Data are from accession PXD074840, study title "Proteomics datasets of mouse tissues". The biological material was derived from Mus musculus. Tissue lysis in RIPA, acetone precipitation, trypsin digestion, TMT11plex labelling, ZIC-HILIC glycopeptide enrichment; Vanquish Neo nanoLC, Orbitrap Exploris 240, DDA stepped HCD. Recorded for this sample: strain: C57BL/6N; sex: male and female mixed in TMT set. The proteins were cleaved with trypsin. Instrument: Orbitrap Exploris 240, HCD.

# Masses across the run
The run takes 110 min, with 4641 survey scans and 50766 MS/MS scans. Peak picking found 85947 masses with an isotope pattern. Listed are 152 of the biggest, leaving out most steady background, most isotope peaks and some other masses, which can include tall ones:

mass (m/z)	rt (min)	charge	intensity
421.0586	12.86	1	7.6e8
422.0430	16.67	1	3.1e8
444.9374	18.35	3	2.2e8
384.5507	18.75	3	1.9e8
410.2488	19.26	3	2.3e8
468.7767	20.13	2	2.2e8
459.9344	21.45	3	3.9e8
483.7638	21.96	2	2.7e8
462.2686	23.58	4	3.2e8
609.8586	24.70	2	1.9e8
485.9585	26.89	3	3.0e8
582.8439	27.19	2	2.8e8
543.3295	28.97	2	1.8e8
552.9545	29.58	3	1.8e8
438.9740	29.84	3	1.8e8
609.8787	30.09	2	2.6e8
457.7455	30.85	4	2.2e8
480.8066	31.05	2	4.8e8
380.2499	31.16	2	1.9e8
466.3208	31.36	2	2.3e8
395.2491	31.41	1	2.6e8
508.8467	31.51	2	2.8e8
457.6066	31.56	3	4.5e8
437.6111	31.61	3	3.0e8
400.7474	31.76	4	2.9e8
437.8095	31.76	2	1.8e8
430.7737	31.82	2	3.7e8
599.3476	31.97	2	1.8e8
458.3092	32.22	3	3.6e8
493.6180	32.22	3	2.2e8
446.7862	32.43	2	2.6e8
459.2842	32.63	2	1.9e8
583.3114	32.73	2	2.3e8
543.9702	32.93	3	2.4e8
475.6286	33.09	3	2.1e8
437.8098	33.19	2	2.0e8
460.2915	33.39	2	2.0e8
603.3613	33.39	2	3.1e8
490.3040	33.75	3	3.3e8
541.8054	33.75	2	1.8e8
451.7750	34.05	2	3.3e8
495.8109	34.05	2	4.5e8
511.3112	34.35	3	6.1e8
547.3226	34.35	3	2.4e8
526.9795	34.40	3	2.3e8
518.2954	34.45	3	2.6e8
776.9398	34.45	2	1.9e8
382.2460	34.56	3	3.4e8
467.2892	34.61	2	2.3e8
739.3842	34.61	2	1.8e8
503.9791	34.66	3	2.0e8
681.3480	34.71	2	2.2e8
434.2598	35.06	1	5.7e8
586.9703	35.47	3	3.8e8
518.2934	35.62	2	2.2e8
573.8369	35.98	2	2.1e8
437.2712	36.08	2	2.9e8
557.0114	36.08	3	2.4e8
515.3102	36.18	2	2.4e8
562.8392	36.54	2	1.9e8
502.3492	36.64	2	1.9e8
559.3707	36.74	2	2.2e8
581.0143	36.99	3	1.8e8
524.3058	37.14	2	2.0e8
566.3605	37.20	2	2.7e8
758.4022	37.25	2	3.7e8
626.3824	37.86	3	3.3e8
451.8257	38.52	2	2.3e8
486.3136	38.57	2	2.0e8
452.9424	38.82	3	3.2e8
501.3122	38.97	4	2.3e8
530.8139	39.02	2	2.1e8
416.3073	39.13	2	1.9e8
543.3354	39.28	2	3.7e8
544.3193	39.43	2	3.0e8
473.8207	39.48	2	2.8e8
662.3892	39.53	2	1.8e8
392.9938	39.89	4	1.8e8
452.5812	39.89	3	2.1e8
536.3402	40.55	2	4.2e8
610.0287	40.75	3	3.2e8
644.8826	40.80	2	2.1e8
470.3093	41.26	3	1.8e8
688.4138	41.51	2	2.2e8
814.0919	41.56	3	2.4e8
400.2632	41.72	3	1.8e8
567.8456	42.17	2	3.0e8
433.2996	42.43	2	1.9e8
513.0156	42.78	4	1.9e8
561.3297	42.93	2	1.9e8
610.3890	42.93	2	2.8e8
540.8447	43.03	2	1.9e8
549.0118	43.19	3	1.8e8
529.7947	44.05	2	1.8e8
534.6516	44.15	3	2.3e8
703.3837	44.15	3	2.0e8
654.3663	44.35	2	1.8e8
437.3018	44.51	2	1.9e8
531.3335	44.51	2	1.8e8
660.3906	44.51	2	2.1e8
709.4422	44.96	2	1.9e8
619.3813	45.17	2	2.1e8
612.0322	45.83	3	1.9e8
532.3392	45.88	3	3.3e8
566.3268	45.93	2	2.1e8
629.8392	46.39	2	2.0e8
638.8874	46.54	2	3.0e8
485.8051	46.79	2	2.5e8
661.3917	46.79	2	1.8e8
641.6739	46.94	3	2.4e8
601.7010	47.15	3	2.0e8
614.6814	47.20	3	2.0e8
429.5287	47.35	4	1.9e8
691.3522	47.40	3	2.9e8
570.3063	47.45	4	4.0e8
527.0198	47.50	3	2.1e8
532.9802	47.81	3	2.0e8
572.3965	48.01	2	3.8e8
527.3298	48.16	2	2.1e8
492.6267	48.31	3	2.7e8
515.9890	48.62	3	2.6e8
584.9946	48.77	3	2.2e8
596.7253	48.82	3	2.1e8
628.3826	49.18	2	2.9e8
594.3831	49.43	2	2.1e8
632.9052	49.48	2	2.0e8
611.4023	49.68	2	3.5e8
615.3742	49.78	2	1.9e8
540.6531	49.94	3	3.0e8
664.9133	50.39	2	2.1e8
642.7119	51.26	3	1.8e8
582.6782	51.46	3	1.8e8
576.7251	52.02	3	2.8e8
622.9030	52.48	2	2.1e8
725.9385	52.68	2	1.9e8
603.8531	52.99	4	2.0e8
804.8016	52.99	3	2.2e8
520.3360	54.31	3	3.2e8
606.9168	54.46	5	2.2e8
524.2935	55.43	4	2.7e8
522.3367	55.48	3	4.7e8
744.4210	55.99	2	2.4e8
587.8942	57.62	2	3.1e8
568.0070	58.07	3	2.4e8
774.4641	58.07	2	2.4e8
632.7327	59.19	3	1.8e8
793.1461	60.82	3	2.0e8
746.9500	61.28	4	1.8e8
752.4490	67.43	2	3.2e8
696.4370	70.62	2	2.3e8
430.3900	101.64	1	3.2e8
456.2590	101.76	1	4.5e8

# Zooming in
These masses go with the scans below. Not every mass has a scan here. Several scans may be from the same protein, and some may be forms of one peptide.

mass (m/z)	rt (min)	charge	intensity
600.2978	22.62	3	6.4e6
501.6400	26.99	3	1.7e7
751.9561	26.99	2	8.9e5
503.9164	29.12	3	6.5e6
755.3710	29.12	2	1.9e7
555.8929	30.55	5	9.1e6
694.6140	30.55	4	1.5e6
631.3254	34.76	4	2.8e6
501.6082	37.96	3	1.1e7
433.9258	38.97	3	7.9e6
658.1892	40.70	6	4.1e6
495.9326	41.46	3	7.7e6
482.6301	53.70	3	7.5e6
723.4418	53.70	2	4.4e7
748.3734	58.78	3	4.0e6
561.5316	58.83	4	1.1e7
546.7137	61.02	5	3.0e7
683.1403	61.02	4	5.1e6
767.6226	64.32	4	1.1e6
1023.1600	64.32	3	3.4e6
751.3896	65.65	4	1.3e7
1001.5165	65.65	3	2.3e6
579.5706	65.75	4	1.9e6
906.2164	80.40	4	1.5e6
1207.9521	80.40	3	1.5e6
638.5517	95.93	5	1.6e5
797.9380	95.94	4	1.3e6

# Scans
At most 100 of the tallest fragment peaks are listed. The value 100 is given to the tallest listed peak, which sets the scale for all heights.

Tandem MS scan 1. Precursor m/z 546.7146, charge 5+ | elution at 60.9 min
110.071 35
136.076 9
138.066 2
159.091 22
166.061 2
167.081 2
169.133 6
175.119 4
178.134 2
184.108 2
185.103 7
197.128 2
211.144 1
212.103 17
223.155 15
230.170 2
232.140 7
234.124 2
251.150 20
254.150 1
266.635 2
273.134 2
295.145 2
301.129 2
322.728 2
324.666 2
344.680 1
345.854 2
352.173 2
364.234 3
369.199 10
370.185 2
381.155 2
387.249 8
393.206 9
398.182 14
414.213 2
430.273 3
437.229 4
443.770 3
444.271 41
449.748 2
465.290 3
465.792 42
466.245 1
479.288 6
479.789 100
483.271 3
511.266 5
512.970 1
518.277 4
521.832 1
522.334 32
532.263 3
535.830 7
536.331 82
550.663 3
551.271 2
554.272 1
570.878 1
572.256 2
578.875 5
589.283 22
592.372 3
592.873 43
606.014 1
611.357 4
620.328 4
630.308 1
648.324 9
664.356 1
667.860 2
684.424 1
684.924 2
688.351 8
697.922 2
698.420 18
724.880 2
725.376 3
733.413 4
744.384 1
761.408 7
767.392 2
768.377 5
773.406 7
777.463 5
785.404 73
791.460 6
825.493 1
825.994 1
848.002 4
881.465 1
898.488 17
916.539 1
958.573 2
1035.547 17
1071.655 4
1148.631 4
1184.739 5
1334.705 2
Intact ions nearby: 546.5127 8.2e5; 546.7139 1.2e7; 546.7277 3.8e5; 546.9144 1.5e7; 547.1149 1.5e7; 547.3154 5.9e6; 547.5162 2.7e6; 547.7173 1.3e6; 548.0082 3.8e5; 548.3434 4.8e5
Assignment: (tmt)-GK(tmt)ENALLPNWLHLPVGYHGR, near certain, 99%
Source protein: Fumarylacetoacetase (Fah, P35505)
Explained peaks:
  175.119 y1+
  232.140 y2+
  369.199 y3+
  185.103 y3++
  532.263 y4+
  266.635 y4++
  589.283 y5+
  295.145 y5++
  688.351 y6+
  344.680 y6++
  785.404 y7+
  393.206 y7++
  898.488 y8+
  449.748 y8++
  1035.547 y9+
  518.277 y9++
  345.854 y9+++
  1148.631 y10+
  1334.705 y11+
  667.860 y11++
  724.880 y12++
  773.406 y13++
  322.728 b2++
  387.249 b3++
  444.271 b4++
  958.573 b5+
  479.789 b5++
  1071.655 b6+
  536.331 b6++
  1184.739 b7+
  592.873 b7++
  698.420 b9++
  791.460 b10++
  848.002 b11++
  916.539 b12++
  611.357 b12+++
  352.173 y3-NH3+
  572.256 y5-NH3+
  768.377 y7-NH3+
  881.465 y8-NH3+
  169.133 PV-CO internal
  184.108 PN-CO internal
  197.128 PV internal
  211.144 LP internal
  212.103 PN internal
  223.155 LH-CO internal
  251.150 LH internal
  254.150 PVG internal
  273.134 NW-CO internal
  301.129 NW internal
  364.234 LHL internal
  398.182 PNW internal
  414.213 NWL internal
  437.229 WLH internal
  511.266 LPNW internal
  551.271 NWLH internal
  554.272 PVGYH internal
  648.324 PNWLH internal
  761.408 PNWLHL internal
  110.071 imm. H
  136.076 imm. Y
  159.091 imm. W
  230.170 intact tag
  725.376 y12++ M+1

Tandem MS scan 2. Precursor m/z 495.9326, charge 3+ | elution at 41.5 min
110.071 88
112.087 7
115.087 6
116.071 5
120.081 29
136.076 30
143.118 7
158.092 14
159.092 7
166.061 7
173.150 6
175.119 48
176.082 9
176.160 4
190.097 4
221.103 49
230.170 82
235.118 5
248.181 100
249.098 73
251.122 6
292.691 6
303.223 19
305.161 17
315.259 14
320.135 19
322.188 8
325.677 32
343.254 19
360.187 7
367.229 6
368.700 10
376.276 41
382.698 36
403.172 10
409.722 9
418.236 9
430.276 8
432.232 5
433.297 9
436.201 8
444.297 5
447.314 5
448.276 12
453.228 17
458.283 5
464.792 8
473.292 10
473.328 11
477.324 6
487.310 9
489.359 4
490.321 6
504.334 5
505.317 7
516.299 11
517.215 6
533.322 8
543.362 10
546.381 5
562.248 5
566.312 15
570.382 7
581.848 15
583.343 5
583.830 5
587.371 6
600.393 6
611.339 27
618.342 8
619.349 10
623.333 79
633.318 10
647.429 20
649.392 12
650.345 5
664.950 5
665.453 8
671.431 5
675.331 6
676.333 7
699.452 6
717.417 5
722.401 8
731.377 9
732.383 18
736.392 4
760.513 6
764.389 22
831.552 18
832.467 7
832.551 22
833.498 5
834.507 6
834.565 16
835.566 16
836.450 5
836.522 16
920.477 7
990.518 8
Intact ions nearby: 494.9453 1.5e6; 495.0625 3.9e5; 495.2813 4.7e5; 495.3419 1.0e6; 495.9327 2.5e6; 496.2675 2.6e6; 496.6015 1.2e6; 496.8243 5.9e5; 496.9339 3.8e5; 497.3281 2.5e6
Assignment: (tmt)-Q(-nh3)HATNVGIMFR, likely, 70%
Source protein: Fumarylacetoacetase (Fah, P35505), if the peptide is right
Explained peaks:
  175.119 y1+
  322.188 y2+
  453.228 y3+
  566.312 y4+
  623.333 y5+
  722.401 y6+
  836.450 y7+
  650.345 b4+
  325.677 b4++
  764.389 b5+
  382.698 b5++
  432.232 b6++
  920.477 b7+
  158.092 y1-NH3+
  305.161 y2-NH3+
  436.201 y3-NH3+
  990.518 y9-H2O+
  633.318 b4-NH3+
  736.392 a5+
  110.071 imm. H
  112.087 imm. R-NH3
  120.081 imm. F
  230.170 intact tag

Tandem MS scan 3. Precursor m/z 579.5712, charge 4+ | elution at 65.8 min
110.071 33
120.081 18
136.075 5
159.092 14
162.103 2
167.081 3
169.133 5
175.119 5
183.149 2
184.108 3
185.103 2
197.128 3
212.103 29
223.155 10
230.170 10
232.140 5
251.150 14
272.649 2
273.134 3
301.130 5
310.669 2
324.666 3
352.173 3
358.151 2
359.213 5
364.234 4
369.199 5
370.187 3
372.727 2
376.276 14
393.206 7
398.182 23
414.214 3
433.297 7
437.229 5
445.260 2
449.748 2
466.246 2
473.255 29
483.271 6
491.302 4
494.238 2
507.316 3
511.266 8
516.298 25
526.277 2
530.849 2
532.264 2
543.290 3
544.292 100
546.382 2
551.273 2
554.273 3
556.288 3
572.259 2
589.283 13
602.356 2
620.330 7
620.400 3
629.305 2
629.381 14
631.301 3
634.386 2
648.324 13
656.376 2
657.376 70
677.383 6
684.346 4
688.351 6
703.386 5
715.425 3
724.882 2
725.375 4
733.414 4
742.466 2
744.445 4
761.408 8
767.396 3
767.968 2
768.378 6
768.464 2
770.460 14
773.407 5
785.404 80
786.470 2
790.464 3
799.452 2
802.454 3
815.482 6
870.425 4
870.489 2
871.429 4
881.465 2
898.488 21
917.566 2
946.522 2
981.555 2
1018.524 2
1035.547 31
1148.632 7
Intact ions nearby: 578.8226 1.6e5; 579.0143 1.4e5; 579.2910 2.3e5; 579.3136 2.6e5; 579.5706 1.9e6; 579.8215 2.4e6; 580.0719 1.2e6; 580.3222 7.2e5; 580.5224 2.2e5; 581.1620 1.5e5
Compared with scan 1, this peptide measures about 414.28 Da lighter. Shared peaks include that scan's y7+, y7++, y8+, y8++, y9+, y10+, y12++ and y13++. Shifted by that mass: scan 1's b5+ to 544.292 (b3+ here), b6+ to 657.376 (b4+ here), b7+ to 770.460 (b5+ here).
Assignment: (tmt)-ENALLPNWLHLPVGYHGR, near certain, 99%
Source protein: Fumarylacetoacetase (Fah, P35505)
Explained peaks:
  175.119 y1+
  232.140 y2+
  369.199 y3+
  185.103 y3++
  532.264 y4+
  589.283 y5+
  688.351 y6+
  785.404 y7+
  393.206 y7++
  898.488 y8+
  449.748 y8++
  1035.547 y9+
  1148.632 y10+
  724.882 y12++
  773.407 y13++
  359.213 b1+
  473.255 b2+
  544.292 b3+
  657.376 b4+
  770.460 b5+
  981.555 b7+
  352.173 y3-NH3+
  572.259 y5-NH3+
  768.378 y7-NH3+
  881.465 y8-NH3+
  1018.524 y9-NH3+
  526.277 b3-H2O+
  445.260 a2+
  516.298 a3+
  629.381 a4+
  742.466 a5+
  169.133 PV-CO internal
  184.108 PN-CO internal
  197.128 PV internal
  212.103 PN internal
  223.155 LH-CO internal
  251.150 LH internal
  273.134 NW-CO internal
  301.130 NW internal
  358.151 GYH internal
  364.234 LHL internal
  398.182 PNW internal
  414.214 NWL internal
  437.229 WLH internal
  511.266 LPNW internal
  551.273 NWLH internal
  554.273 PVGYH internal
  648.324 PNWLH internal
  761.408 PNWLHL internal
  110.071 imm. H
  136.075 imm. Y
  159.092 imm. W
  230.170 intact tag

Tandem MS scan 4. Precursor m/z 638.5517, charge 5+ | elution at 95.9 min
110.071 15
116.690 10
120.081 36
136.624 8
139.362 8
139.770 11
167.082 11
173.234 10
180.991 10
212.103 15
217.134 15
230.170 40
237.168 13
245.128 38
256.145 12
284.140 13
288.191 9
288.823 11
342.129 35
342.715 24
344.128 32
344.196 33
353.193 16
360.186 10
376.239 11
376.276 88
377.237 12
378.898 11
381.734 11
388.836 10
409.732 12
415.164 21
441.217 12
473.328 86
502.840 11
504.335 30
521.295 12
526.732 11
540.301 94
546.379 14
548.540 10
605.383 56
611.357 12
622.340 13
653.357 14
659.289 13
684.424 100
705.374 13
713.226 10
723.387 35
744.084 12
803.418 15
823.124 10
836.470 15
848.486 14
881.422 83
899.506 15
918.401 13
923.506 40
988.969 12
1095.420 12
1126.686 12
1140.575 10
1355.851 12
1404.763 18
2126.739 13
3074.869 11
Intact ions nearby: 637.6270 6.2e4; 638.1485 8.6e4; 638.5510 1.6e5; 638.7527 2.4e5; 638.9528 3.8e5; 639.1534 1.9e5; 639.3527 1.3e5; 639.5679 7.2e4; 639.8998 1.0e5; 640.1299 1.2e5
Assignment: (tmt)-SFGTTISPWVVPMDALMPFVVPNPK(tmt), very likely, 90%
Source protein: Fumarylacetoacetase (Fah, P35505)
Explained peaks:
  376.276 y1+
  473.328 y2+
  237.168 y2++
  684.424 y4+
  342.715 y4++
  1126.686 y8+
  521.295 b3+
  622.340 b4+
  723.387 b5+
  836.470 b6+
  923.506 b7+
  1404.763 b11+
  705.374 b5-H2O+
  344.128 PMD internal
  344.196 PFV internal
  415.164 PMDA internal
  659.289 PMDALM internal
  120.081 imm. F
  230.170 intact tag

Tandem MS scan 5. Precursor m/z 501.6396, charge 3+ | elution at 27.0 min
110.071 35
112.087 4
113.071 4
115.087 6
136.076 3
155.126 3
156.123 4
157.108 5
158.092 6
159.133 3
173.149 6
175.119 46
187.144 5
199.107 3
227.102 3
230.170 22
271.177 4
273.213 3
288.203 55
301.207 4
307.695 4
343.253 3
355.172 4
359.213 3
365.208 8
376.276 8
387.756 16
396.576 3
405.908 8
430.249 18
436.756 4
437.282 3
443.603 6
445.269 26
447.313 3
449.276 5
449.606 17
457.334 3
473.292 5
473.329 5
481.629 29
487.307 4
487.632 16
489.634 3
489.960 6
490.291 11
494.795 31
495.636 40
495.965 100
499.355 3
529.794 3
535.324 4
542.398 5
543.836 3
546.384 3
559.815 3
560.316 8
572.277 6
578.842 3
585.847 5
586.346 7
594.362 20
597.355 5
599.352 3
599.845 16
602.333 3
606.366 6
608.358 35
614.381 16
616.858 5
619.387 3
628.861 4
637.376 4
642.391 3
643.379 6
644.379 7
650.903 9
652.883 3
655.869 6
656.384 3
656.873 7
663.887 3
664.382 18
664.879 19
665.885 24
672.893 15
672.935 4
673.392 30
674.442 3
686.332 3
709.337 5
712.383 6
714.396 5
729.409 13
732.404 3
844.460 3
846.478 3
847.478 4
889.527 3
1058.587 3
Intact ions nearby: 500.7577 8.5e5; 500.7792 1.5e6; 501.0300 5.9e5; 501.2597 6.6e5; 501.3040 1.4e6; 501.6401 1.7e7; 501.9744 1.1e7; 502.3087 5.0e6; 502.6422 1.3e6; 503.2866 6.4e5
Assignment: (tmt)-LRDDK(tmt)ELR, near certain, 99%
Source protein: Fumarylacetoacetase (Fah, P35505)
Explained peaks:
  175.119 y1+
  288.203 y2+
  387.756 y4++
  889.527 y5+
  445.269 y5++
  343.253 b1+
  499.355 b2+
  614.381 b3+
  307.695 b3++
  729.409 b4+
  365.208 b4++
  543.836 b5++
  608.358 b6++
  157.108 y1-H2O+
  158.092 y1-NH3+
  271.177 y2-NH3+
  436.756 y5-NH3++
  597.355 b3-NH3+
  712.383 b4-NH3+
  535.324 b5-NH3++
  599.352 b6-H2O++
  599.845 b6-NH3++
  656.384 b7-NH3++
  495.636 precursor-H2O+++
  495.965 precursor-NH3+++
  473.292 DK(tmt) internal
  487.307 K(tmt)E internal
  602.333 DK(tmt)E internal
  112.087 imm. R-NH3
  230.170 intact tag

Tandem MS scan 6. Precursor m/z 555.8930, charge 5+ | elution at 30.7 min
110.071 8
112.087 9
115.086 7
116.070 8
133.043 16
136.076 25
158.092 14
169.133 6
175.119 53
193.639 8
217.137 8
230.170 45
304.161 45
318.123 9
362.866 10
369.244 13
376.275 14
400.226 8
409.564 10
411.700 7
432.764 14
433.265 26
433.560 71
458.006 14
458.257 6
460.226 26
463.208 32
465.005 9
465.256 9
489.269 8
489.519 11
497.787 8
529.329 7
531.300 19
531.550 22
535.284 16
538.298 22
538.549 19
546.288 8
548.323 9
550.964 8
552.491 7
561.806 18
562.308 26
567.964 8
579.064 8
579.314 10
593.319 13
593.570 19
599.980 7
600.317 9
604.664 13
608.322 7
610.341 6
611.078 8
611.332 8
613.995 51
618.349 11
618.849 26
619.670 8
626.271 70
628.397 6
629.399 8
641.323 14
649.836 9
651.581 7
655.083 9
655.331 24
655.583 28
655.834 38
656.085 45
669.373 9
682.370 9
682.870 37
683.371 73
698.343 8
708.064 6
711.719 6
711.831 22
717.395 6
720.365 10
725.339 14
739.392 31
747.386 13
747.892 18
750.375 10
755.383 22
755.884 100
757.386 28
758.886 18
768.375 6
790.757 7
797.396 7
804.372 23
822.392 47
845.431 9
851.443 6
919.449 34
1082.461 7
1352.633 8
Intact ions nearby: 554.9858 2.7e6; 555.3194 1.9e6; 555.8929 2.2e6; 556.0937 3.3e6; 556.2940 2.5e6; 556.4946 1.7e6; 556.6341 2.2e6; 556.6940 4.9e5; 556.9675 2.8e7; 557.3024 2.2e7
Assignment: (tmt)-RPMGQMRPDNSK(tmt)PPVYGAC(cam)R, near certain, 99%
Source protein: Fumarylacetoacetase (Fah, P35505)
Explained peaks:
  175.119 y1+
  463.208 y4+
  626.271 y5+
  725.339 y6+
  822.392 y7+
  411.700 y7++
  919.449 y8+
  460.226 y8++
  682.370 y10++
  739.392 y11++
  845.431 y13++
  797.396 y19+++
  193.639 b1++
  400.226 b5++
  362.866 b7+++
  649.836 b9++
  433.560 b9+++
  750.375 b11++
  619.670 b12+++
  717.395 b15+++
  790.757 b17+++
  158.092 y1-NH3+
  318.123 y2-NH3+
  535.284 b7-NH3++
  641.323 b9-NH3++
  698.343 b10-NH3++
  552.491 precursor-NH3^5
  112.087 imm. R-NH3
  133.043 imm. C(cam)
  136.076 imm. Y
  230.170 intact tag

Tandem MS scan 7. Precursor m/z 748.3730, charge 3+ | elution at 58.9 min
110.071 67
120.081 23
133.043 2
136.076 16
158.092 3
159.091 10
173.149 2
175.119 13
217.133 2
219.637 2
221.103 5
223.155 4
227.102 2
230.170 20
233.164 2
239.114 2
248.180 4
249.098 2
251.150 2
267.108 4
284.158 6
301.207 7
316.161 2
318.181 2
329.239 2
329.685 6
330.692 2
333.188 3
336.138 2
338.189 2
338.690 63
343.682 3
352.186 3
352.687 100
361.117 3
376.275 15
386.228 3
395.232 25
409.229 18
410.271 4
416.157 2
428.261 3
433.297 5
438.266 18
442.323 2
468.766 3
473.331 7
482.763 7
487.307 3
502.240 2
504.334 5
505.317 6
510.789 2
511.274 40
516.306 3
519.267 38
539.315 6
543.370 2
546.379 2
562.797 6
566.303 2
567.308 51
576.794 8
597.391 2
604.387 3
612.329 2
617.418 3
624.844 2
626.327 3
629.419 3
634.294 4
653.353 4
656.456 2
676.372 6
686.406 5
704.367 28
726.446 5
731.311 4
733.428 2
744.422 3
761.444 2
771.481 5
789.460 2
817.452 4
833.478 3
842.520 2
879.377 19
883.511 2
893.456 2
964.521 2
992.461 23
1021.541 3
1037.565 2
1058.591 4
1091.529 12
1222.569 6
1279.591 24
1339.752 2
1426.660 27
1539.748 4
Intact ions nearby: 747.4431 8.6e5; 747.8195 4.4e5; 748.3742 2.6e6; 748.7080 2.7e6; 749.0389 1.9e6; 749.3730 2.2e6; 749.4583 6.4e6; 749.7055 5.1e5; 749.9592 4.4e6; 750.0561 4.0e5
Assignment: (tmt)-AHEHIFGMVLMNDWSAR, near certain, 99%
Source protein: Fumarylacetoacetase (Fah, P35505)
Explained peaks:
  175.119 y1+
  333.188 y3+
  519.267 y4+
  634.294 y5+
  879.377 y7+
  992.461 y8+
  1091.529 y9+
  1222.569 y10+
  1279.591 y11+
  1426.660 y12+
  1539.748 y13+
  301.207 b1+
  438.266 b2+
  219.637 b2++
  567.308 b3+
  284.158 b3++
  704.367 b4+
  352.687 b4++
  817.452 b5+
  409.229 b5++
  964.521 b6+
  482.763 b6++
  1021.541 b7+
  511.274 b7++
  576.794 b8++
  626.327 b9++
  158.092 y1-NH3+
  316.161 y3-NH3+
  502.240 y4-NH3+
  731.311 y6-NH3+
  343.682 b4-H2O++
  410.271 a2+
  539.315 a3+
  676.372 a4+
  789.460 a5+
  223.155 HI-CO internal
  239.114 HE-CO internal
  249.098 HE-H2O internal
  251.150 HI internal
  267.108 HE internal
  318.181 IFG internal
  336.138 FGM internal
  361.117 MND internal
  416.157 NDW internal
  110.071 imm. H
  120.081 imm. F
  159.091 imm. W
  230.170 intact tag

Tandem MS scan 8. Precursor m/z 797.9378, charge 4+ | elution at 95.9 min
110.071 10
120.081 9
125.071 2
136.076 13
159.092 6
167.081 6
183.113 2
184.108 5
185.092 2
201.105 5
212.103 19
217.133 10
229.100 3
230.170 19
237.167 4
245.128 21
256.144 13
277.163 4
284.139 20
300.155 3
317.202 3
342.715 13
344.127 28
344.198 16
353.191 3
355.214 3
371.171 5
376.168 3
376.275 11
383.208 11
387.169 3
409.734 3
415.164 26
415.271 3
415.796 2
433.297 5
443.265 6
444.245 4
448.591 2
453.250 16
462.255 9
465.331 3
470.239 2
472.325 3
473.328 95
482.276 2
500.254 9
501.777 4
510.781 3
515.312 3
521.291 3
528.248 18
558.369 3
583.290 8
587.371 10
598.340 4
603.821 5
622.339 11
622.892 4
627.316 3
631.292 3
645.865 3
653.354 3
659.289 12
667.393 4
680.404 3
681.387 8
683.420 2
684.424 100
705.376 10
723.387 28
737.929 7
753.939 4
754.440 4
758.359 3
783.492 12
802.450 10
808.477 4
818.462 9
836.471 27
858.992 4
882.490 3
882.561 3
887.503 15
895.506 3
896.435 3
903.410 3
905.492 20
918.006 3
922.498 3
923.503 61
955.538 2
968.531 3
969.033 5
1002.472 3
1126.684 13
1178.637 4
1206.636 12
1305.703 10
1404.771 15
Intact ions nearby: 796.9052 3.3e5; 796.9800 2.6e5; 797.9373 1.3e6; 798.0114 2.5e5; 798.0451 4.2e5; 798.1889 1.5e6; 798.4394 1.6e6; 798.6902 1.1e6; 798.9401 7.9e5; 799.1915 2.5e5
The same neutral mass as scan 4, in a different charge state and at about the same time. Recurring here: scan 4's b7+, b11+, y1+, y2+, y2++, y4+, y4++ and y8+.
Assignment: (tmt)-SFGTTISPWVVPMDALMPFVVPNPK(tmt), near certain, 99%
Source protein: Fumarylacetoacetase (Fah, P35505)
Explained peaks:
  376.275 y1+
  473.328 y2+
  237.167 y2++
  587.371 y3+
  684.424 y4+
  342.715 y4++
  783.492 y5+
  882.561 y6+
  1126.684 y8+
  317.202 b1+
  521.291 b3+
  622.339 b4+
  723.387 b5+
  836.471 b6+
  923.503 b7+
  1206.636 b9+
  1305.703 b10+
  1404.771 b11+
  667.393 y4-NH3+
  705.376 b5-H2O+
  818.462 b6-H2O+
  905.492 b7-H2O+
  808.477 a6+
  895.506 a7+
  1178.637 a9+
  167.081 SP-H2O internal
  184.108 PN-CO internal
  185.092 SP internal
  201.105 PM-CO internal
  212.103 PN internal
  217.133 PF-CO internal
  229.100 PM internal
  245.128 PF internal
  256.144 PW-CO internal
  284.139 PW internal
  300.155 DAL internal
  344.127 PMD internal
  344.198 PFV internal
  371.171 SPW internal
  376.168 MPF internal
  383.208 PWV internal
  415.164 PMDA internal
  443.265 PFVV internal
  470.239 SPWV internal
  482.276 PWVV internal
  528.248 PMDAL internal
  659.289 PMDALM internal
  120.081 imm. F
  159.092 imm. W
  230.170 intact tag

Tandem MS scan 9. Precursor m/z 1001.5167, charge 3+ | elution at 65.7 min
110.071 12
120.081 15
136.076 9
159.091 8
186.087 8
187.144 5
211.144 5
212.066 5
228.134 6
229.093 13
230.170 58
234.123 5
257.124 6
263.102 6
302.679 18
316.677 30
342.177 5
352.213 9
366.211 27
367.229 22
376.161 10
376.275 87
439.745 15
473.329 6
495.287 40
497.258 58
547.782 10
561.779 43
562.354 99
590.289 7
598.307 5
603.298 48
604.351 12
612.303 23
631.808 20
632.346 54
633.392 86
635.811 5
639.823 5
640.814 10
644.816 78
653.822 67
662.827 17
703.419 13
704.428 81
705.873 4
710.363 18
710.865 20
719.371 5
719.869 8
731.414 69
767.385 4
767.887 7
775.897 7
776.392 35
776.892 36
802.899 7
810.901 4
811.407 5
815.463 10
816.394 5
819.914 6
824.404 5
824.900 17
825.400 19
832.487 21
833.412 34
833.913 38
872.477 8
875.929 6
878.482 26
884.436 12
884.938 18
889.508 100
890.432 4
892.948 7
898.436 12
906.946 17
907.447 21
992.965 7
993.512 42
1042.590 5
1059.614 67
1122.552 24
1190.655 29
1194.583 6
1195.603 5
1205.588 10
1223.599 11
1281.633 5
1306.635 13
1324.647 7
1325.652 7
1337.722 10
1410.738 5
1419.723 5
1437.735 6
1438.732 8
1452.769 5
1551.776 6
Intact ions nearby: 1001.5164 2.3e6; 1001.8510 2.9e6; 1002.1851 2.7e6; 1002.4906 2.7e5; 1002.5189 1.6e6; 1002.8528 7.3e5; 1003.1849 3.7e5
Assignment: (tmt)-HQHVFDETTLNNFMGLGQAAWK(tmt), near certain, 99%
Source protein: Fumarylacetoacetase (Fah, P35505)
Explained peaks:
  376.275 y1+
  562.354 y2+
  633.392 y3+
  704.428 y4+
  832.487 y5+
  889.508 y6+
  1059.614 y8+
  1190.655 y9+
  1337.722 y10+
  367.229 b1+
  495.287 b2+
  632.346 b3+
  316.677 b3++
  731.414 b4+
  366.211 b4++
  878.482 b5+
  439.745 b5++
  993.512 b6+
  497.258 b6++
  1122.552 b7+
  561.779 b7++
  1223.599 b8+
  612.303 b8++
  1324.647 b9+
  662.827 b9++
  1437.735 b10+
  719.371 b10++
  1551.776 b11+
  776.392 b11++
  833.412 b12++
  906.946 b13++
  815.463 y5-NH3+
  872.477 y6-NH3+
  1042.590 y8-NH3+
  1205.588 b8-H2O+
  603.298 b8-H2O++
  1306.635 b9-H2O+
  653.822 b9-H2O++
  1419.723 b10-H2O+
  710.363 b10-H2O++
  767.385 b11-H2O++
  824.404 b12-H2O++
  824.900 b12-NH3++
  898.436 b13-NH3++
  604.351 a3+
  703.419 a4+
  1195.603 a8+
  186.087 GQ internal
  228.134 LN internal
  229.093 NN internal
  257.124 GQA internal
  263.102 FD internal
  342.177 LNN internal
  376.161 NNF internal
  110.071 imm. H
  120.081 imm. F
  159.091 imm. W
  230.170 intact tag
  710.865 b10-H2O++ M+1
  719.869 b10++ M+1
  767.887 b11-H2O++ M+1
  776.892 b11++ M+1
  825.400 b12-NH3++ M+1
  833.913 b12++ M+1
  907.447 b13++ M+1
  1325.652 b9+ M+1
  1438.732 b10+ M+1

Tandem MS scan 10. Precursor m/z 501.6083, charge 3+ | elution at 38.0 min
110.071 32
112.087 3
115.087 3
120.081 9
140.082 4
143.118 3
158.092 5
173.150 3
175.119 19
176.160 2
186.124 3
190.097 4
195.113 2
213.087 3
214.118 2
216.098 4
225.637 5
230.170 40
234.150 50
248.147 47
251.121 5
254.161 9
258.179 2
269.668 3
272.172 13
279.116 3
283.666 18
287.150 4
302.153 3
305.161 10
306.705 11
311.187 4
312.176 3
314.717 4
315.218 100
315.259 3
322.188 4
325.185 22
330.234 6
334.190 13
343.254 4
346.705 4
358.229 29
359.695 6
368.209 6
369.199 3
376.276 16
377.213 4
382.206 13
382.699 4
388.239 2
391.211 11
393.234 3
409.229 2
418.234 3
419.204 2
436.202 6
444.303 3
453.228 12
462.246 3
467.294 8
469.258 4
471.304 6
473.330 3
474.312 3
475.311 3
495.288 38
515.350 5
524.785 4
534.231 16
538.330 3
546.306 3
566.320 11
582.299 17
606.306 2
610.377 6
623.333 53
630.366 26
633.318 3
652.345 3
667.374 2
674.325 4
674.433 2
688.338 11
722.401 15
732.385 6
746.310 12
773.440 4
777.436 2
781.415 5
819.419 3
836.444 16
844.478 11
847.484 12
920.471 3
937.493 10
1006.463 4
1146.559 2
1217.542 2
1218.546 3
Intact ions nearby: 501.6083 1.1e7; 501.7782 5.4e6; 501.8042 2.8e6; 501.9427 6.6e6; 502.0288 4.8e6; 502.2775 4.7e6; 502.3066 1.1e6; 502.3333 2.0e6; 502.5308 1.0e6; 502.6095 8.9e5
Assignment: (tmt)-QHATNVGIMFR, near certain, 99%
Source protein: Fumarylacetoacetase (Fah, P35505)
Explained peaks:
  175.119 y1+
  322.188 y2+
  453.228 y3+
  623.333 y5+
  722.401 y6+
  836.444 y7+
  358.229 b1+
  495.288 b2+
  248.147 b2++
  566.320 b3+
  283.666 b3++
  667.374 b4+
  334.190 b4++
  781.415 b5+
  391.211 b5++
  469.258 b7++
  158.092 y1-NH3+
  305.161 y2-NH3+
  436.202 y3-NH3+
  606.306 y5-NH3+
  819.419 y7-NH3+
  325.185 b4-H2O++
  382.206 b5-H2O++
  382.699 b5-NH3++
  920.471 b7-NH3+
  330.234 a1+
  467.294 a2+
  538.330 a3+
  186.124 NV-CO internal
  214.118 NV internal
  216.098 TN internal
  251.121 MF-CO internal
  279.116 MF internal
  302.153 GIM internal
  110.071 imm. H
  112.087 imm. R-NH3
  120.081 imm. F
  230.170 intact tag

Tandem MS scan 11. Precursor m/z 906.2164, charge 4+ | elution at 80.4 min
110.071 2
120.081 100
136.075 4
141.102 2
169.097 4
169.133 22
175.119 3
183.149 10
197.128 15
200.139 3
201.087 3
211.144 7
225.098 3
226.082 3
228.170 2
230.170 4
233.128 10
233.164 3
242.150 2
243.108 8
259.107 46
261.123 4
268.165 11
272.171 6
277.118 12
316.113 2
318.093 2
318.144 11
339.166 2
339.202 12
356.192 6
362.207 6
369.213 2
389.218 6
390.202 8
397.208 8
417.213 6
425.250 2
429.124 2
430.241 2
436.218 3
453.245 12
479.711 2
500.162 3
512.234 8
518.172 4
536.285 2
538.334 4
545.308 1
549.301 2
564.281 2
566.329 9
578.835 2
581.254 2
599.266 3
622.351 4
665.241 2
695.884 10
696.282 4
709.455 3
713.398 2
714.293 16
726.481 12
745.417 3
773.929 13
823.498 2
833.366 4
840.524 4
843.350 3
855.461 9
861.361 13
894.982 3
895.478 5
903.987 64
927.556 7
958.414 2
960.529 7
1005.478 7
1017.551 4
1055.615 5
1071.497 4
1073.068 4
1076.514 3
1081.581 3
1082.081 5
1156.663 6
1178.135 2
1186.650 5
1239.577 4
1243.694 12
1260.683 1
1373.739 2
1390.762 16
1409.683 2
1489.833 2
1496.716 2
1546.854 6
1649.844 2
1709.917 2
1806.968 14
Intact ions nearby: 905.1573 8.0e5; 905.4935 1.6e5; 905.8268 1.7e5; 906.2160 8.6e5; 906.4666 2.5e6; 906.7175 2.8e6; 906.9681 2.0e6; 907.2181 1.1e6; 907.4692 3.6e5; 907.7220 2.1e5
Assignment: (ac)-SFIPVAEDSDFPIQNLPYGVFSTQSNPK(tmt)PR, near certain, 99%
Source protein: Fumarylacetoacetase (Fah, P35505)
Explained peaks:
  175.119 y1+
  272.171 y2+
  726.481 y4+
  840.524 y5+
  927.556 y6+
  1055.615 y7+
  1156.663 y8+
  578.835 y8++
  1243.694 y9+
  622.351 y9++
  1390.762 y10+
  695.884 y10++
  1489.833 y11+
  745.417 y11++
  1546.854 y12+
  773.929 y12++
  1709.917 y13+
  855.461 y13++
  1806.968 y14+
  903.987 y14++
  960.529 y15++
  1017.551 y16++
  1081.581 y17++
  1186.650 y19++
  277.118 b2+
  390.202 b3+
  709.455 y4-NH3+
  823.498 y5-NH3+
  1373.739 y10-NH3+
  894.982 y14-H2O++
  895.478 y14-NH3++
  1073.068 y17-NH3++
  1178.135 y19-NH3++
  259.107 b2-H2O+
  362.207 a3+
  169.133 PV-CO internal
  183.149 IP-CO internal
  197.128 PV internal
  201.087 AE internal
  211.144 IP internal
  233.128 PY-CO internal
  242.150 IQ internal
  243.108 QN internal
  261.123 PY internal
  268.165 PVA internal
  316.113 AED internal
  318.093 DSD internal
  318.144 PYG internal
  339.202 PIQ internal
  356.192 IQN internal
  397.208 PVAE internal
  417.213 PYGV internal
  453.245 PIQN internal
  512.234 PVAED internal
  564.281 PYGVF internal
  566.329 PIQNL internal
  599.266 PVAEDS internal
  120.081 imm. F
  136.075 imm. Y
  230.170 intact tag
  1082.081 y17++ M+1

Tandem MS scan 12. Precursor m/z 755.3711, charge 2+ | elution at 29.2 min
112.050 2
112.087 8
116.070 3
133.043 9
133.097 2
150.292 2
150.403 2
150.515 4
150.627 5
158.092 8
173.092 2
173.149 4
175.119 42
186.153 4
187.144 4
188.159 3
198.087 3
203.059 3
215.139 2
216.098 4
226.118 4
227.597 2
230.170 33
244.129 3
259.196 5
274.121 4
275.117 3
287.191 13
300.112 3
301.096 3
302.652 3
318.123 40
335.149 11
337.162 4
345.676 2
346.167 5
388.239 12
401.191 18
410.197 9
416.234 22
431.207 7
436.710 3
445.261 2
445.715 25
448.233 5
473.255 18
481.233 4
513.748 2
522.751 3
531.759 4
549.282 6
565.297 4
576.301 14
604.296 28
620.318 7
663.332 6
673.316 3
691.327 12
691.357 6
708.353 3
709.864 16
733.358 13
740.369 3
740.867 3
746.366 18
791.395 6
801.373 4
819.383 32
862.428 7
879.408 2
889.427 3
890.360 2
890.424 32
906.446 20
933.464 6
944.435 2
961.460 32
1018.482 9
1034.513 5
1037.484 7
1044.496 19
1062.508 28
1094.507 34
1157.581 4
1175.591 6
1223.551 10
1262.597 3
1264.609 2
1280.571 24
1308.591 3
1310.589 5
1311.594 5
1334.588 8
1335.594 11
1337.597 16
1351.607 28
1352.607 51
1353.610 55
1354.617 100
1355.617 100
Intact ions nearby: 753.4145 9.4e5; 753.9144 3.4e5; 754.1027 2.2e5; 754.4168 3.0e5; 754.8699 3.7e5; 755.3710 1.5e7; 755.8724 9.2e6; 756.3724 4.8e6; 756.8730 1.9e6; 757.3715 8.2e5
Assignment: (tmt)-GEGMSQAATIC(cam)R, near certain, 99%
Source protein: Fumarylacetoacetase (Fah, P35505)
Explained peaks:
  175.119 y1+
  335.149 y2+
  448.233 y3+
  549.282 y4+
  620.318 y5+
  691.357 y6+
  906.446 y8+
  1037.484 y9+
  1094.507 y10+
  1223.551 y11+
  287.191 b1+
  416.234 b2+
  473.255 b3+
  604.296 b4+
  691.327 b5+
  819.383 b6+
  890.424 b7+
  961.460 b8+
  1062.508 b9+
  1175.591 b10+
  158.092 y1-NH3+
  318.123 y2-NH3+
  431.207 y3-NH3+
  889.427 y8-NH3+
  673.316 b5-H2O+
  801.373 b6-H2O+
  944.435 b8-NH3+
  1044.496 b9-H2O+
  1157.581 b10-H2O+
  259.196 a1+
  388.239 a2+
  445.261 a3+
  576.301 a4+
  663.332 a5+
  791.395 a6+
  862.428 a7+
  933.464 a8+
  1034.513 a9+
  746.366 precursor-H2O++
  173.092 AT internal
  187.144 TI-CO internal
  198.087 SQ-H2O internal
  215.139 TI internal
  216.098 SQ internal
  226.118 AAT-H2O internal
  244.129 AAT internal
  274.121 IC(cam) internal
  112.087 imm. R-NH3
  133.043 imm. C(cam)
  230.170 intact tag

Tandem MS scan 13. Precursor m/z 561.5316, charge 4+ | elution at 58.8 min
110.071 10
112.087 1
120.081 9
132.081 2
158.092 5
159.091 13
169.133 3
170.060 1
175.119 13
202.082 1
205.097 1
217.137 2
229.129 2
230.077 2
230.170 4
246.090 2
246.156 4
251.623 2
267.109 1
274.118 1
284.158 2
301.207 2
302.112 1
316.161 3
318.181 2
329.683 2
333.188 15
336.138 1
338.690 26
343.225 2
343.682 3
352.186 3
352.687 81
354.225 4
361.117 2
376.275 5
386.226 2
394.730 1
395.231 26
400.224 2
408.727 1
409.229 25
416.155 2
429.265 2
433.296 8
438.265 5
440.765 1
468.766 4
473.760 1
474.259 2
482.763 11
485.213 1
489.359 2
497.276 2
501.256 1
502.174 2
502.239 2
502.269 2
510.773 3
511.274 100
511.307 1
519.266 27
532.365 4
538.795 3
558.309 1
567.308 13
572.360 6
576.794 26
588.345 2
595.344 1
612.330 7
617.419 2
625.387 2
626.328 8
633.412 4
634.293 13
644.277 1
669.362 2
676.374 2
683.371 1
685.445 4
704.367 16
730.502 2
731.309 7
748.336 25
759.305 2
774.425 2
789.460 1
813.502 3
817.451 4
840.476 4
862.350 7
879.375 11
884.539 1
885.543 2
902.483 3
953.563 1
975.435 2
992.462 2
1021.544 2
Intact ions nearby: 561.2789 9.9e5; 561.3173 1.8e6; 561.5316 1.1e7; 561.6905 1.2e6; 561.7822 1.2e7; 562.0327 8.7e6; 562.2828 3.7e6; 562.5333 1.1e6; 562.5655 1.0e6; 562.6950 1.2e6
The same neutral mass as scan 7, at another charge and at about the same time. The peaks in common include that scan's b8++, b9++, y1+, y3+, y4+, y5+, y7+ and y8+.
Assignment: (tmt)-AHEHIFGMVLMNDWSAR, near certain, 99%
Source protein: Fumarylacetoacetase (Fah, P35505)
Explained peaks:
  175.119 y1+
  246.156 y2+
  333.188 y3+
  519.266 y4+
  634.293 y5+
  748.336 y6+
  879.375 y7+
  992.462 y8+
  301.207 b1+
  438.265 b2+
  567.308 b3+
  284.158 b3++
  704.367 b4+
  352.687 b4++
  817.451 b5+
  409.229 b5++
  482.763 b6++
  1021.544 b7+
  511.274 b7++
  576.794 b8++
  626.328 b9++
  158.092 y1-NH3+
  229.129 y2-NH3+
  316.161 y3-NH3+
  501.256 y4-H2O+
  502.239 y4-NH3+
  251.623 y4-NH3++
  731.309 y6-NH3+
  862.350 y7-NH3+
  975.435 y8-NH3+
  343.682 b4-H2O++
  400.224 b5-H2O++
  473.760 b6-H2O++
  502.269 b7-H2O++
  676.374 a4+
  789.460 a5+
  202.082 ND-CO internal
  205.097 FG internal
  230.077 ND internal
  246.090 MN internal
  267.109 HE internal
  274.118 WS internal
  302.112 DW internal
  318.181 IFG internal
  336.138 FGM internal
  361.117 MND internal
  416.155 NDW internal
  110.071 imm. H
  112.087 imm. R-NH3
  120.081 imm. F
  159.091 imm. W
  230.170 intact tag
  474.259 b6-H2O++ M+1

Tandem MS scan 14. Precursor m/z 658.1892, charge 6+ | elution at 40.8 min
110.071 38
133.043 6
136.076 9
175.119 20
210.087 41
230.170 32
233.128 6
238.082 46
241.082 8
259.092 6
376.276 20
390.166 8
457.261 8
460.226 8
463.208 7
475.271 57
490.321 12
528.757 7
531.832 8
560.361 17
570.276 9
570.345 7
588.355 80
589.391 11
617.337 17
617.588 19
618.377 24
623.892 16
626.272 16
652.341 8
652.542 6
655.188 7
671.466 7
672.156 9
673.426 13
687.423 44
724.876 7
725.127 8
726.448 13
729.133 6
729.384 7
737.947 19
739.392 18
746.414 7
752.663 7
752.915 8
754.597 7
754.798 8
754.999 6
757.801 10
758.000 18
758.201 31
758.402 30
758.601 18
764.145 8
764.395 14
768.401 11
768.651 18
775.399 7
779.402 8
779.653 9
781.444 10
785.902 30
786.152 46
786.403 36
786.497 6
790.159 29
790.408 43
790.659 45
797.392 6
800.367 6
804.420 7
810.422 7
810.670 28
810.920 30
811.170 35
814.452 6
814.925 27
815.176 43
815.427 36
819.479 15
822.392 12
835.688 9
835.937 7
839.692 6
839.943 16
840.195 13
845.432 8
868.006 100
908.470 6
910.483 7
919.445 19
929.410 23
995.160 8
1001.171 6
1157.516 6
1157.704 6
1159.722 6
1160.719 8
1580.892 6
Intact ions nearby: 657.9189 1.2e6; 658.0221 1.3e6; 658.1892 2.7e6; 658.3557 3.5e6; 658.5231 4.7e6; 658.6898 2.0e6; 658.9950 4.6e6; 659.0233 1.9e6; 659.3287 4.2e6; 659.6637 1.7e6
Assignment: (tmt)-ASSIVVSGTPIRRPMGQMRPDNSK(tmt)PPVYGAC(cam)R at M+1, very likely, 90%
Source protein: Fumarylacetoacetase (Fah, P35505)
Explained peaks:
  175.119 y1+
  463.208 y4+
  626.272 y5+
  822.392 y7+
  919.445 y8+
  460.226 y8++
  739.392 y11++
  845.432 y13++
  797.392 y19+++
  475.271 b3+
  588.355 b4+
  687.423 b5+
  786.497 b6+
  457.261 b3-H2O+
  570.345 b4-H2O+
  560.361 a4+
  655.188 precursor-NH3^6
  133.043 imm. C(cam)
  136.076 imm. Y
  230.170 intact tag

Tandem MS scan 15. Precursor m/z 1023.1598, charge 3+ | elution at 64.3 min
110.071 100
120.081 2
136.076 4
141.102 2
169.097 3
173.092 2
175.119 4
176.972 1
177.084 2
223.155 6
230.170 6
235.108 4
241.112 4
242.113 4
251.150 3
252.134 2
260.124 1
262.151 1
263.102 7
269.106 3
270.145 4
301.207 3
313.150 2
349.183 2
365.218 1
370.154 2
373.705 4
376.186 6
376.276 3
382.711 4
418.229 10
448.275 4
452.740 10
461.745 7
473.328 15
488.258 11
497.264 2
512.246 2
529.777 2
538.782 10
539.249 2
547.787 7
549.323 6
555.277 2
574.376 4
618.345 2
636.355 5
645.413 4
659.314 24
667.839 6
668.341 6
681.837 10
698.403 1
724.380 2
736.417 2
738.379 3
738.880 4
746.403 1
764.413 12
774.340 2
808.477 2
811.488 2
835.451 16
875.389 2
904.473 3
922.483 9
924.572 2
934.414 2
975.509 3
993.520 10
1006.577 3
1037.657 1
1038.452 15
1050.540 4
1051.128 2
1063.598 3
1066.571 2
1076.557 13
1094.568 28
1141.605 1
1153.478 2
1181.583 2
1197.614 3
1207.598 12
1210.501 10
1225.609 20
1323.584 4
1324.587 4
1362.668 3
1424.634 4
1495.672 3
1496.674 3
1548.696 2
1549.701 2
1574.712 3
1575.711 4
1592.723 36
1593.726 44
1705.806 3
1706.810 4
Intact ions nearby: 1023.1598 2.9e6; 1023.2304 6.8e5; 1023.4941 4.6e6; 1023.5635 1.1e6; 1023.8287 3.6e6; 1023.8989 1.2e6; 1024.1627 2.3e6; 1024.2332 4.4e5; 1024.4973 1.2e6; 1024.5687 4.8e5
Assignment: (tmt)-AFTSQASATMHLPATIGDYTDFYSSR, near certain, 99%
Source protein: Fumarylacetoacetase (Fah, P35505)
Explained peaks:
  175.119 y1+
  262.151 y2+
  349.183 y3+
  512.246 y4+
  659.314 y5+
  774.340 y6+
  875.389 y7+
  1038.452 y8+
  1153.478 y9+
  1210.501 y10+
  1323.584 y11+
  1424.634 y12+
  1495.672 y13+
  1592.723 y14+
  1705.806 y15+
  301.207 b1+
  448.275 b2+
  549.323 b3+
  636.355 b4+
  764.413 b5+
  835.451 b6+
  922.483 b7+
  993.520 b8+
  1094.568 b9+
  1225.609 b10+
  1362.668 b11+
  681.837 b11++
  738.379 b12++
  1574.712 y14-H2O+
  618.345 b4-H2O+
  746.403 b5-H2O+
  904.473 b7-H2O+
  975.509 b8-H2O+
  1076.557 b9-H2O+
  1207.598 b10-H2O+
  736.417 a5+
  1066.571 a9+
  1197.614 a10+
  141.102 PA-CO internal
  169.097 PA internal
  173.092 AT internal
  223.155 HL-CO internal
  235.108 DF-CO internal
  241.112 MH-CO internal
  242.113 SAT-H2O internal
  251.150 HL internal
  252.134 PAT-H2O internal
  260.124 SAT internal
  263.102 DF internal
  269.106 MH internal
  270.145 PAT internal
  370.154 TMH internal
  555.277 PATIGD internal
  110.071 imm. H
  120.081 imm. F
  136.076 imm. Y
  230.170 intact tag
  738.880 b12++ M+1
  1324.587 y11+ M+1
  1496.674 y13+ M+1
  1575.711 y14-H2O+ M+1
  1593.726 y14+ M+1
  1706.810 y15+ M+1

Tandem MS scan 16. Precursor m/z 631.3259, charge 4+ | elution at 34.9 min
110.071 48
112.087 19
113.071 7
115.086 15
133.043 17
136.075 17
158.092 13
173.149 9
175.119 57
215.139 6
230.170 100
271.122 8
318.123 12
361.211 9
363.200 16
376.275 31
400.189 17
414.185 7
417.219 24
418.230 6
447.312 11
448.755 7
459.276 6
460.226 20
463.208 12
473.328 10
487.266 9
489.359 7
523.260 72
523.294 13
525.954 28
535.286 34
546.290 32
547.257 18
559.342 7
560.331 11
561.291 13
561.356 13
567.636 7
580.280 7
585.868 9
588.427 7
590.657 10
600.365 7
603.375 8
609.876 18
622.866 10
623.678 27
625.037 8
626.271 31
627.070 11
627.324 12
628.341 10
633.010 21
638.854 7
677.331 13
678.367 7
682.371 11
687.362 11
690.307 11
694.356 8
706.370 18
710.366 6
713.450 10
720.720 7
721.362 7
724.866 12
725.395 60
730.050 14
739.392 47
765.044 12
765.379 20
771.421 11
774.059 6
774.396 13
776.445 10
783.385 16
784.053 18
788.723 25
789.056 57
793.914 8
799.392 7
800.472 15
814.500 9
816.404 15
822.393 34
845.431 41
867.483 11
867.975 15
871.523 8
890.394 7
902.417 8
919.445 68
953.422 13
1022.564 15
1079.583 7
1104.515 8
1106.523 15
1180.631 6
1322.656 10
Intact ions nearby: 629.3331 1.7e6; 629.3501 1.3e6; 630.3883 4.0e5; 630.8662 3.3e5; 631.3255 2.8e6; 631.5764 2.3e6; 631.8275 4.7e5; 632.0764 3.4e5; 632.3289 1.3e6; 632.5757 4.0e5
Compared with scan 6, this peptide measures about 253.15 Da lighter. Shared peaks include scan 6's y4+, y5+, y7+, y8+, y8++, y10++, y11++ and y13++. Moved by the same mass, divided by the ion's charge: that scan's b9++ to 523.260 (b7++ here), b12+++ to 535.286 (b10+++ here), b15+++ to 633.010 (b13+++ here), b17+++ to 706.370 (b15+++ here).
Assignment: (tmt)-MGQMRPDNSK(tmt)PPVYGAC(cam)R, near certain, 99%
Source protein: Fumarylacetoacetase (Fah, P35505)
Explained peaks:
  175.119 y1+
  463.208 y4+
  626.271 y5+
  822.393 y7+
  919.445 y8+
  460.226 y8++
  638.854 y9++
  682.371 y10++
  739.392 y11++
  845.431 y13++
  721.362 y17+++
  361.211 b1+
  418.230 b2+
  546.290 b3+
  677.331 b4+
  417.219 b5++
  523.260 b7++
  580.280 b8++
  535.286 b10+++
  567.636 b11+++
  633.010 b13+++
  687.362 b14+++
  706.370 b15+++
  730.050 b16+++
  158.092 y1-NH3+
  318.123 y2-NH3+
  902.417 y8-NH3+
  816.404 b5-NH3+
  793.914 b10-NH3++
  627.070 precursor-NH3++++
  559.342 NSK(tmt) internal
  771.421 PDNSK(tmt) internal
  112.087 imm. R-NH3
  133.043 imm. C(cam)
  136.075 imm. Y
  230.170 intact tag
  627.324 precursor-NH3++++ M+1

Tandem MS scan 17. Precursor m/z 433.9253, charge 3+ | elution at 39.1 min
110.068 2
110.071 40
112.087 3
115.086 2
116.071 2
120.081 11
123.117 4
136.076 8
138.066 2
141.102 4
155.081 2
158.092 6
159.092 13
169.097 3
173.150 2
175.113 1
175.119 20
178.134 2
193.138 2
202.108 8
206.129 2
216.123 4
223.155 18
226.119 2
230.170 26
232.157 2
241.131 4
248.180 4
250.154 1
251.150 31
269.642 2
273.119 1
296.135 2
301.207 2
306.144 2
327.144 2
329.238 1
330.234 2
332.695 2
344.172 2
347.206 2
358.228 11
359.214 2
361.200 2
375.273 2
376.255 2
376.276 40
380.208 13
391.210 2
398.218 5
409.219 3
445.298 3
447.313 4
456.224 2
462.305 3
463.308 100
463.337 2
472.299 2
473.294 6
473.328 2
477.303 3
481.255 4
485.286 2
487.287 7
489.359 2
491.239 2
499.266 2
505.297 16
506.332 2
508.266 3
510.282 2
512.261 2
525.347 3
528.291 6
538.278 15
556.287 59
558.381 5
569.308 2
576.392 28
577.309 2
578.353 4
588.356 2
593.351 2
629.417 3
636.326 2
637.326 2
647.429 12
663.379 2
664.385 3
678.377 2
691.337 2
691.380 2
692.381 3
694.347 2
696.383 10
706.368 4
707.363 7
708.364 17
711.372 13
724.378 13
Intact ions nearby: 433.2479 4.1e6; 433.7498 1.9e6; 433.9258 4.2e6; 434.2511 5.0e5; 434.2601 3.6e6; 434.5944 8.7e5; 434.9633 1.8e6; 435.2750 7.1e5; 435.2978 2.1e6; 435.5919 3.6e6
Assignment: HLFTGPALSK(tmt), near certain, 99%
Source protein: Fumarylacetoacetase (Fah, P35505)
Explained peaks:
  376.276 y1+
  463.308 y2+
  232.157 y2++
  576.392 y3+
  647.429 y4+
  251.150 b2+
  398.218 b3+
  499.266 b4+
  556.287 b5+
  724.378 b7+
  445.298 y2-H2O+
  558.381 y3-H2O+
  629.417 y4-H2O+
  380.208 b3-H2O+
  481.255 b4-H2O+
  241.131 b4-H2O++
  538.278 b5-H2O+
  269.642 b5-H2O++
  706.368 b7-H2O+
  223.155 a2+
  528.291 a5+
  696.383 a7+
  141.102 PA-CO internal
  155.081 GP internal
  169.097 PA internal
  226.119 GPA internal
  306.144 FTG internal
  110.071 imm. H
  120.081 imm. F
  230.170 intact tag

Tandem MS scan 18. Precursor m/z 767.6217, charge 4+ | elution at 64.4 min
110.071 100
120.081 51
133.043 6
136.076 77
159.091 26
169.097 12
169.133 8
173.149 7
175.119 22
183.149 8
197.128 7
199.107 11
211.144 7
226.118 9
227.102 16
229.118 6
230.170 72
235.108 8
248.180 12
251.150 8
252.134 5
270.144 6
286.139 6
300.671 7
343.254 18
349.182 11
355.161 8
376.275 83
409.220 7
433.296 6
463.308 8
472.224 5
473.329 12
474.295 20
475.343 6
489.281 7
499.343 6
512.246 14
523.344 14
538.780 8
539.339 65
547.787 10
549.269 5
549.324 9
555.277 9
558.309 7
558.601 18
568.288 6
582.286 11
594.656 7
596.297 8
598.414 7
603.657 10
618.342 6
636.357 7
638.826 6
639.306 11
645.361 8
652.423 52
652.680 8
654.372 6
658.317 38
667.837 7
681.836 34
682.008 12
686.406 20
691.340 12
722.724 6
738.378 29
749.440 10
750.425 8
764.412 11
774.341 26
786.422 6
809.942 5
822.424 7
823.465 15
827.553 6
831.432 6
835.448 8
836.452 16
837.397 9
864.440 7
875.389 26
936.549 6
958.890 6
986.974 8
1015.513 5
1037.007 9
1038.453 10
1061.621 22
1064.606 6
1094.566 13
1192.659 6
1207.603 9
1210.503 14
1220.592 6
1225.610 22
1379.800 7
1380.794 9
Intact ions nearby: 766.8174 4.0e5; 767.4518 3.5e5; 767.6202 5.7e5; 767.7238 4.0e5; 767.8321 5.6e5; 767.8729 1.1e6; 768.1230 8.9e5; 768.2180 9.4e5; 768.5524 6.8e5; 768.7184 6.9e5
The same neutral mass as scan 15, at another charge and at about the same time. Shared peaks include that scan's b12++, y1+, y3+, y4+, y6+, y7+, y8+ and y10+.
Assignment: (tmt)-AFTSQASATMHLPATIGDYTDFYSSR, near certain, 99%
Source protein: Fumarylacetoacetase (Fah, P35505)
Explained peaks:
  175.119 y1+
  349.182 y3+
  512.246 y4+
  774.341 y6+
  875.389 y7+
  1038.453 y8+
  1210.503 y10+
  549.324 b3+
  636.357 b4+
  764.412 b5+
  835.448 b6+
  1094.566 b9+
  1225.610 b10+
  681.836 b11++
  738.378 b12++
  822.424 b14++
  1015.513 b18++
  618.342 b4-H2O+
  1207.603 b10-H2O+
  864.440 b15-NH3++
  252.134 PAT-H2O internal
  270.144 PAT internal
  286.139 IGD internal
  555.277 PATIGD internal
  110.071 imm. H
  120.081 imm. F
  136.076 imm. Y
  230.170 intact tag

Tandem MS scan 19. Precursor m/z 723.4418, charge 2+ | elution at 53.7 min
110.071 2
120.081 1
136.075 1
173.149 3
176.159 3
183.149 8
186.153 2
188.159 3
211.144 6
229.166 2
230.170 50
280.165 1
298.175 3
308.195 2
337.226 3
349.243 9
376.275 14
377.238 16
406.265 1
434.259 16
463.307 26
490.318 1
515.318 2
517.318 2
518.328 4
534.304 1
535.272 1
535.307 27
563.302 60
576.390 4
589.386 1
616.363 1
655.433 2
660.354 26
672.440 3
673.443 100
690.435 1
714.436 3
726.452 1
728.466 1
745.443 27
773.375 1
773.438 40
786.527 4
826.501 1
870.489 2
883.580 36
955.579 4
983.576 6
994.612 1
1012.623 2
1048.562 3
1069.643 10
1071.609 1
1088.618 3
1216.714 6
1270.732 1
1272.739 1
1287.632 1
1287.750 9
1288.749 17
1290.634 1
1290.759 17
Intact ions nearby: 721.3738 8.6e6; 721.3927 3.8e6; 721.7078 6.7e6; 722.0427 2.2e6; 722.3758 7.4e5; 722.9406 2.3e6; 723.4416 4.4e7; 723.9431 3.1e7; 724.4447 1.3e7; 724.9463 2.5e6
Assignment: (tmt)-FGEPIPISK(tmt), near certain, 99%
Source protein: Fumarylacetoacetase (Fah, P35505)
Explained peaks:
  376.275 y1+
  463.307 y2+
  576.390 y3+
  673.443 y4+
  337.226 y4++
  786.527 y5+
  883.580 y6+
  1012.623 y7+
  1069.643 y8+
  377.238 b1+
  434.259 b2+
  563.302 b3+
  660.354 b4+
  773.438 b5+
  870.489 b6+
  983.576 b7+
  655.433 y4-H2O+
  994.612 y7-H2O+
  349.243 a1+
  406.265 a2+
  535.307 a3+
  745.443 a5+
  955.579 a7+
  714.436 precursor-H2O++
  183.149 PI-CO internal
  211.144 PI internal
  280.165 PIS-H2O internal
  298.175 PIS internal
  308.195 PIP internal
  120.081 imm. F
  230.170 intact tag

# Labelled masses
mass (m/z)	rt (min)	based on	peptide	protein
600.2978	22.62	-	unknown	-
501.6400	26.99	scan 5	(tmt)-LRDDK(tmt)ELR	Fah
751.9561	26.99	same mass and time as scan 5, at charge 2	(tmt)-LRDDK(tmt)ELR	Fah
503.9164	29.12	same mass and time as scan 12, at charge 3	(tmt)-GEGMSQAATIC(cam)R	Fah
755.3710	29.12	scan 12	(tmt)-GEGMSQAATIC(cam)R	Fah
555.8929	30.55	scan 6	(tmt)-RPMGQMRPDNSK(tmt)PPVYGAC(cam)R	Fah
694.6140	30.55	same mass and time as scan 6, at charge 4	(tmt)-RPMGQMRPDNSK(tmt)PPVYGAC(cam)R	Fah
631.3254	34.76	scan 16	(tmt)-MGQMRPDNSK(tmt)PPVYGAC(cam)R	Fah
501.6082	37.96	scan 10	(tmt)-QHATNVGIMFR	Fah
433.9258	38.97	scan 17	HLFTGPALSK(tmt)	Fah
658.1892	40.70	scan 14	(tmt)-ASSIVVSGTPIRRPMGQMRPDNSK(tmt)PPVYGAC(cam)R at M+1	Fah
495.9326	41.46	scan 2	(tmt)-Q(-nh3)HATNVGIMFR (uncertain)	Fah, if the peptide is right
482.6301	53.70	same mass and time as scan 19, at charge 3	(tmt)-FGEPIPISK(tmt)	Fah
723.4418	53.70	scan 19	(tmt)-FGEPIPISK(tmt)	Fah
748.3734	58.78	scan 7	(tmt)-AHEHIFGMVLMNDWSAR	Fah
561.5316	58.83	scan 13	(tmt)-AHEHIFGMVLMNDWSAR	Fah
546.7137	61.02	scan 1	(tmt)-GK(tmt)ENALLPNWLHLPVGYHGR	Fah
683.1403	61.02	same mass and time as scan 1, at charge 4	(tmt)-GK(tmt)ENALLPNWLHLPVGYHGR	Fah
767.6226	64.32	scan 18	(tmt)-AFTSQASATMHLPATIGDYTDFYSSR	Fah
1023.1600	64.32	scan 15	(tmt)-AFTSQASATMHLPATIGDYTDFYSSR	Fah
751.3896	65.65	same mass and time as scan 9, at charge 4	(tmt)-HQHVFDETTLNNFMGLGQAAWK(tmt)	Fah
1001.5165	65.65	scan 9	(tmt)-HQHVFDETTLNNFMGLGQAAWK(tmt)	Fah
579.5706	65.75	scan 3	(tmt)-ENALLPNWLHLPVGYHGR	Fah
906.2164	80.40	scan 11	(ac)-SFIPVAEDSDFPIQNLPYGVFSTQSNPK(tmt)PR	Fah
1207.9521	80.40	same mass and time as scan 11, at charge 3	(ac)-SFIPVAEDSDFPIQNLPYGVFSTQSNPK(tmt)PR	Fah
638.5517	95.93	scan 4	(tmt)-SFGTTISPWVVPMDALMPFVVPNPK(tmt)	Fah
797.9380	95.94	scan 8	(tmt)-SFGTTISPWVVPMDALMPFVVPNPK(tmt)	Fah

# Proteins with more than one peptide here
- Scans 1, 3, 4, 5, 6, 7, 8, 9, 10, 11, 12, 13, 14, 15, 16, 17, 18 and 19: 15 peptides of Fumarylacetoacetase (Fah, P35505). These scans cover residues 2-31, 48-79, 96-103, 106-194, 212-237, 254-278 and 305-316 of its 419 residues. Scan 2 may belong here too.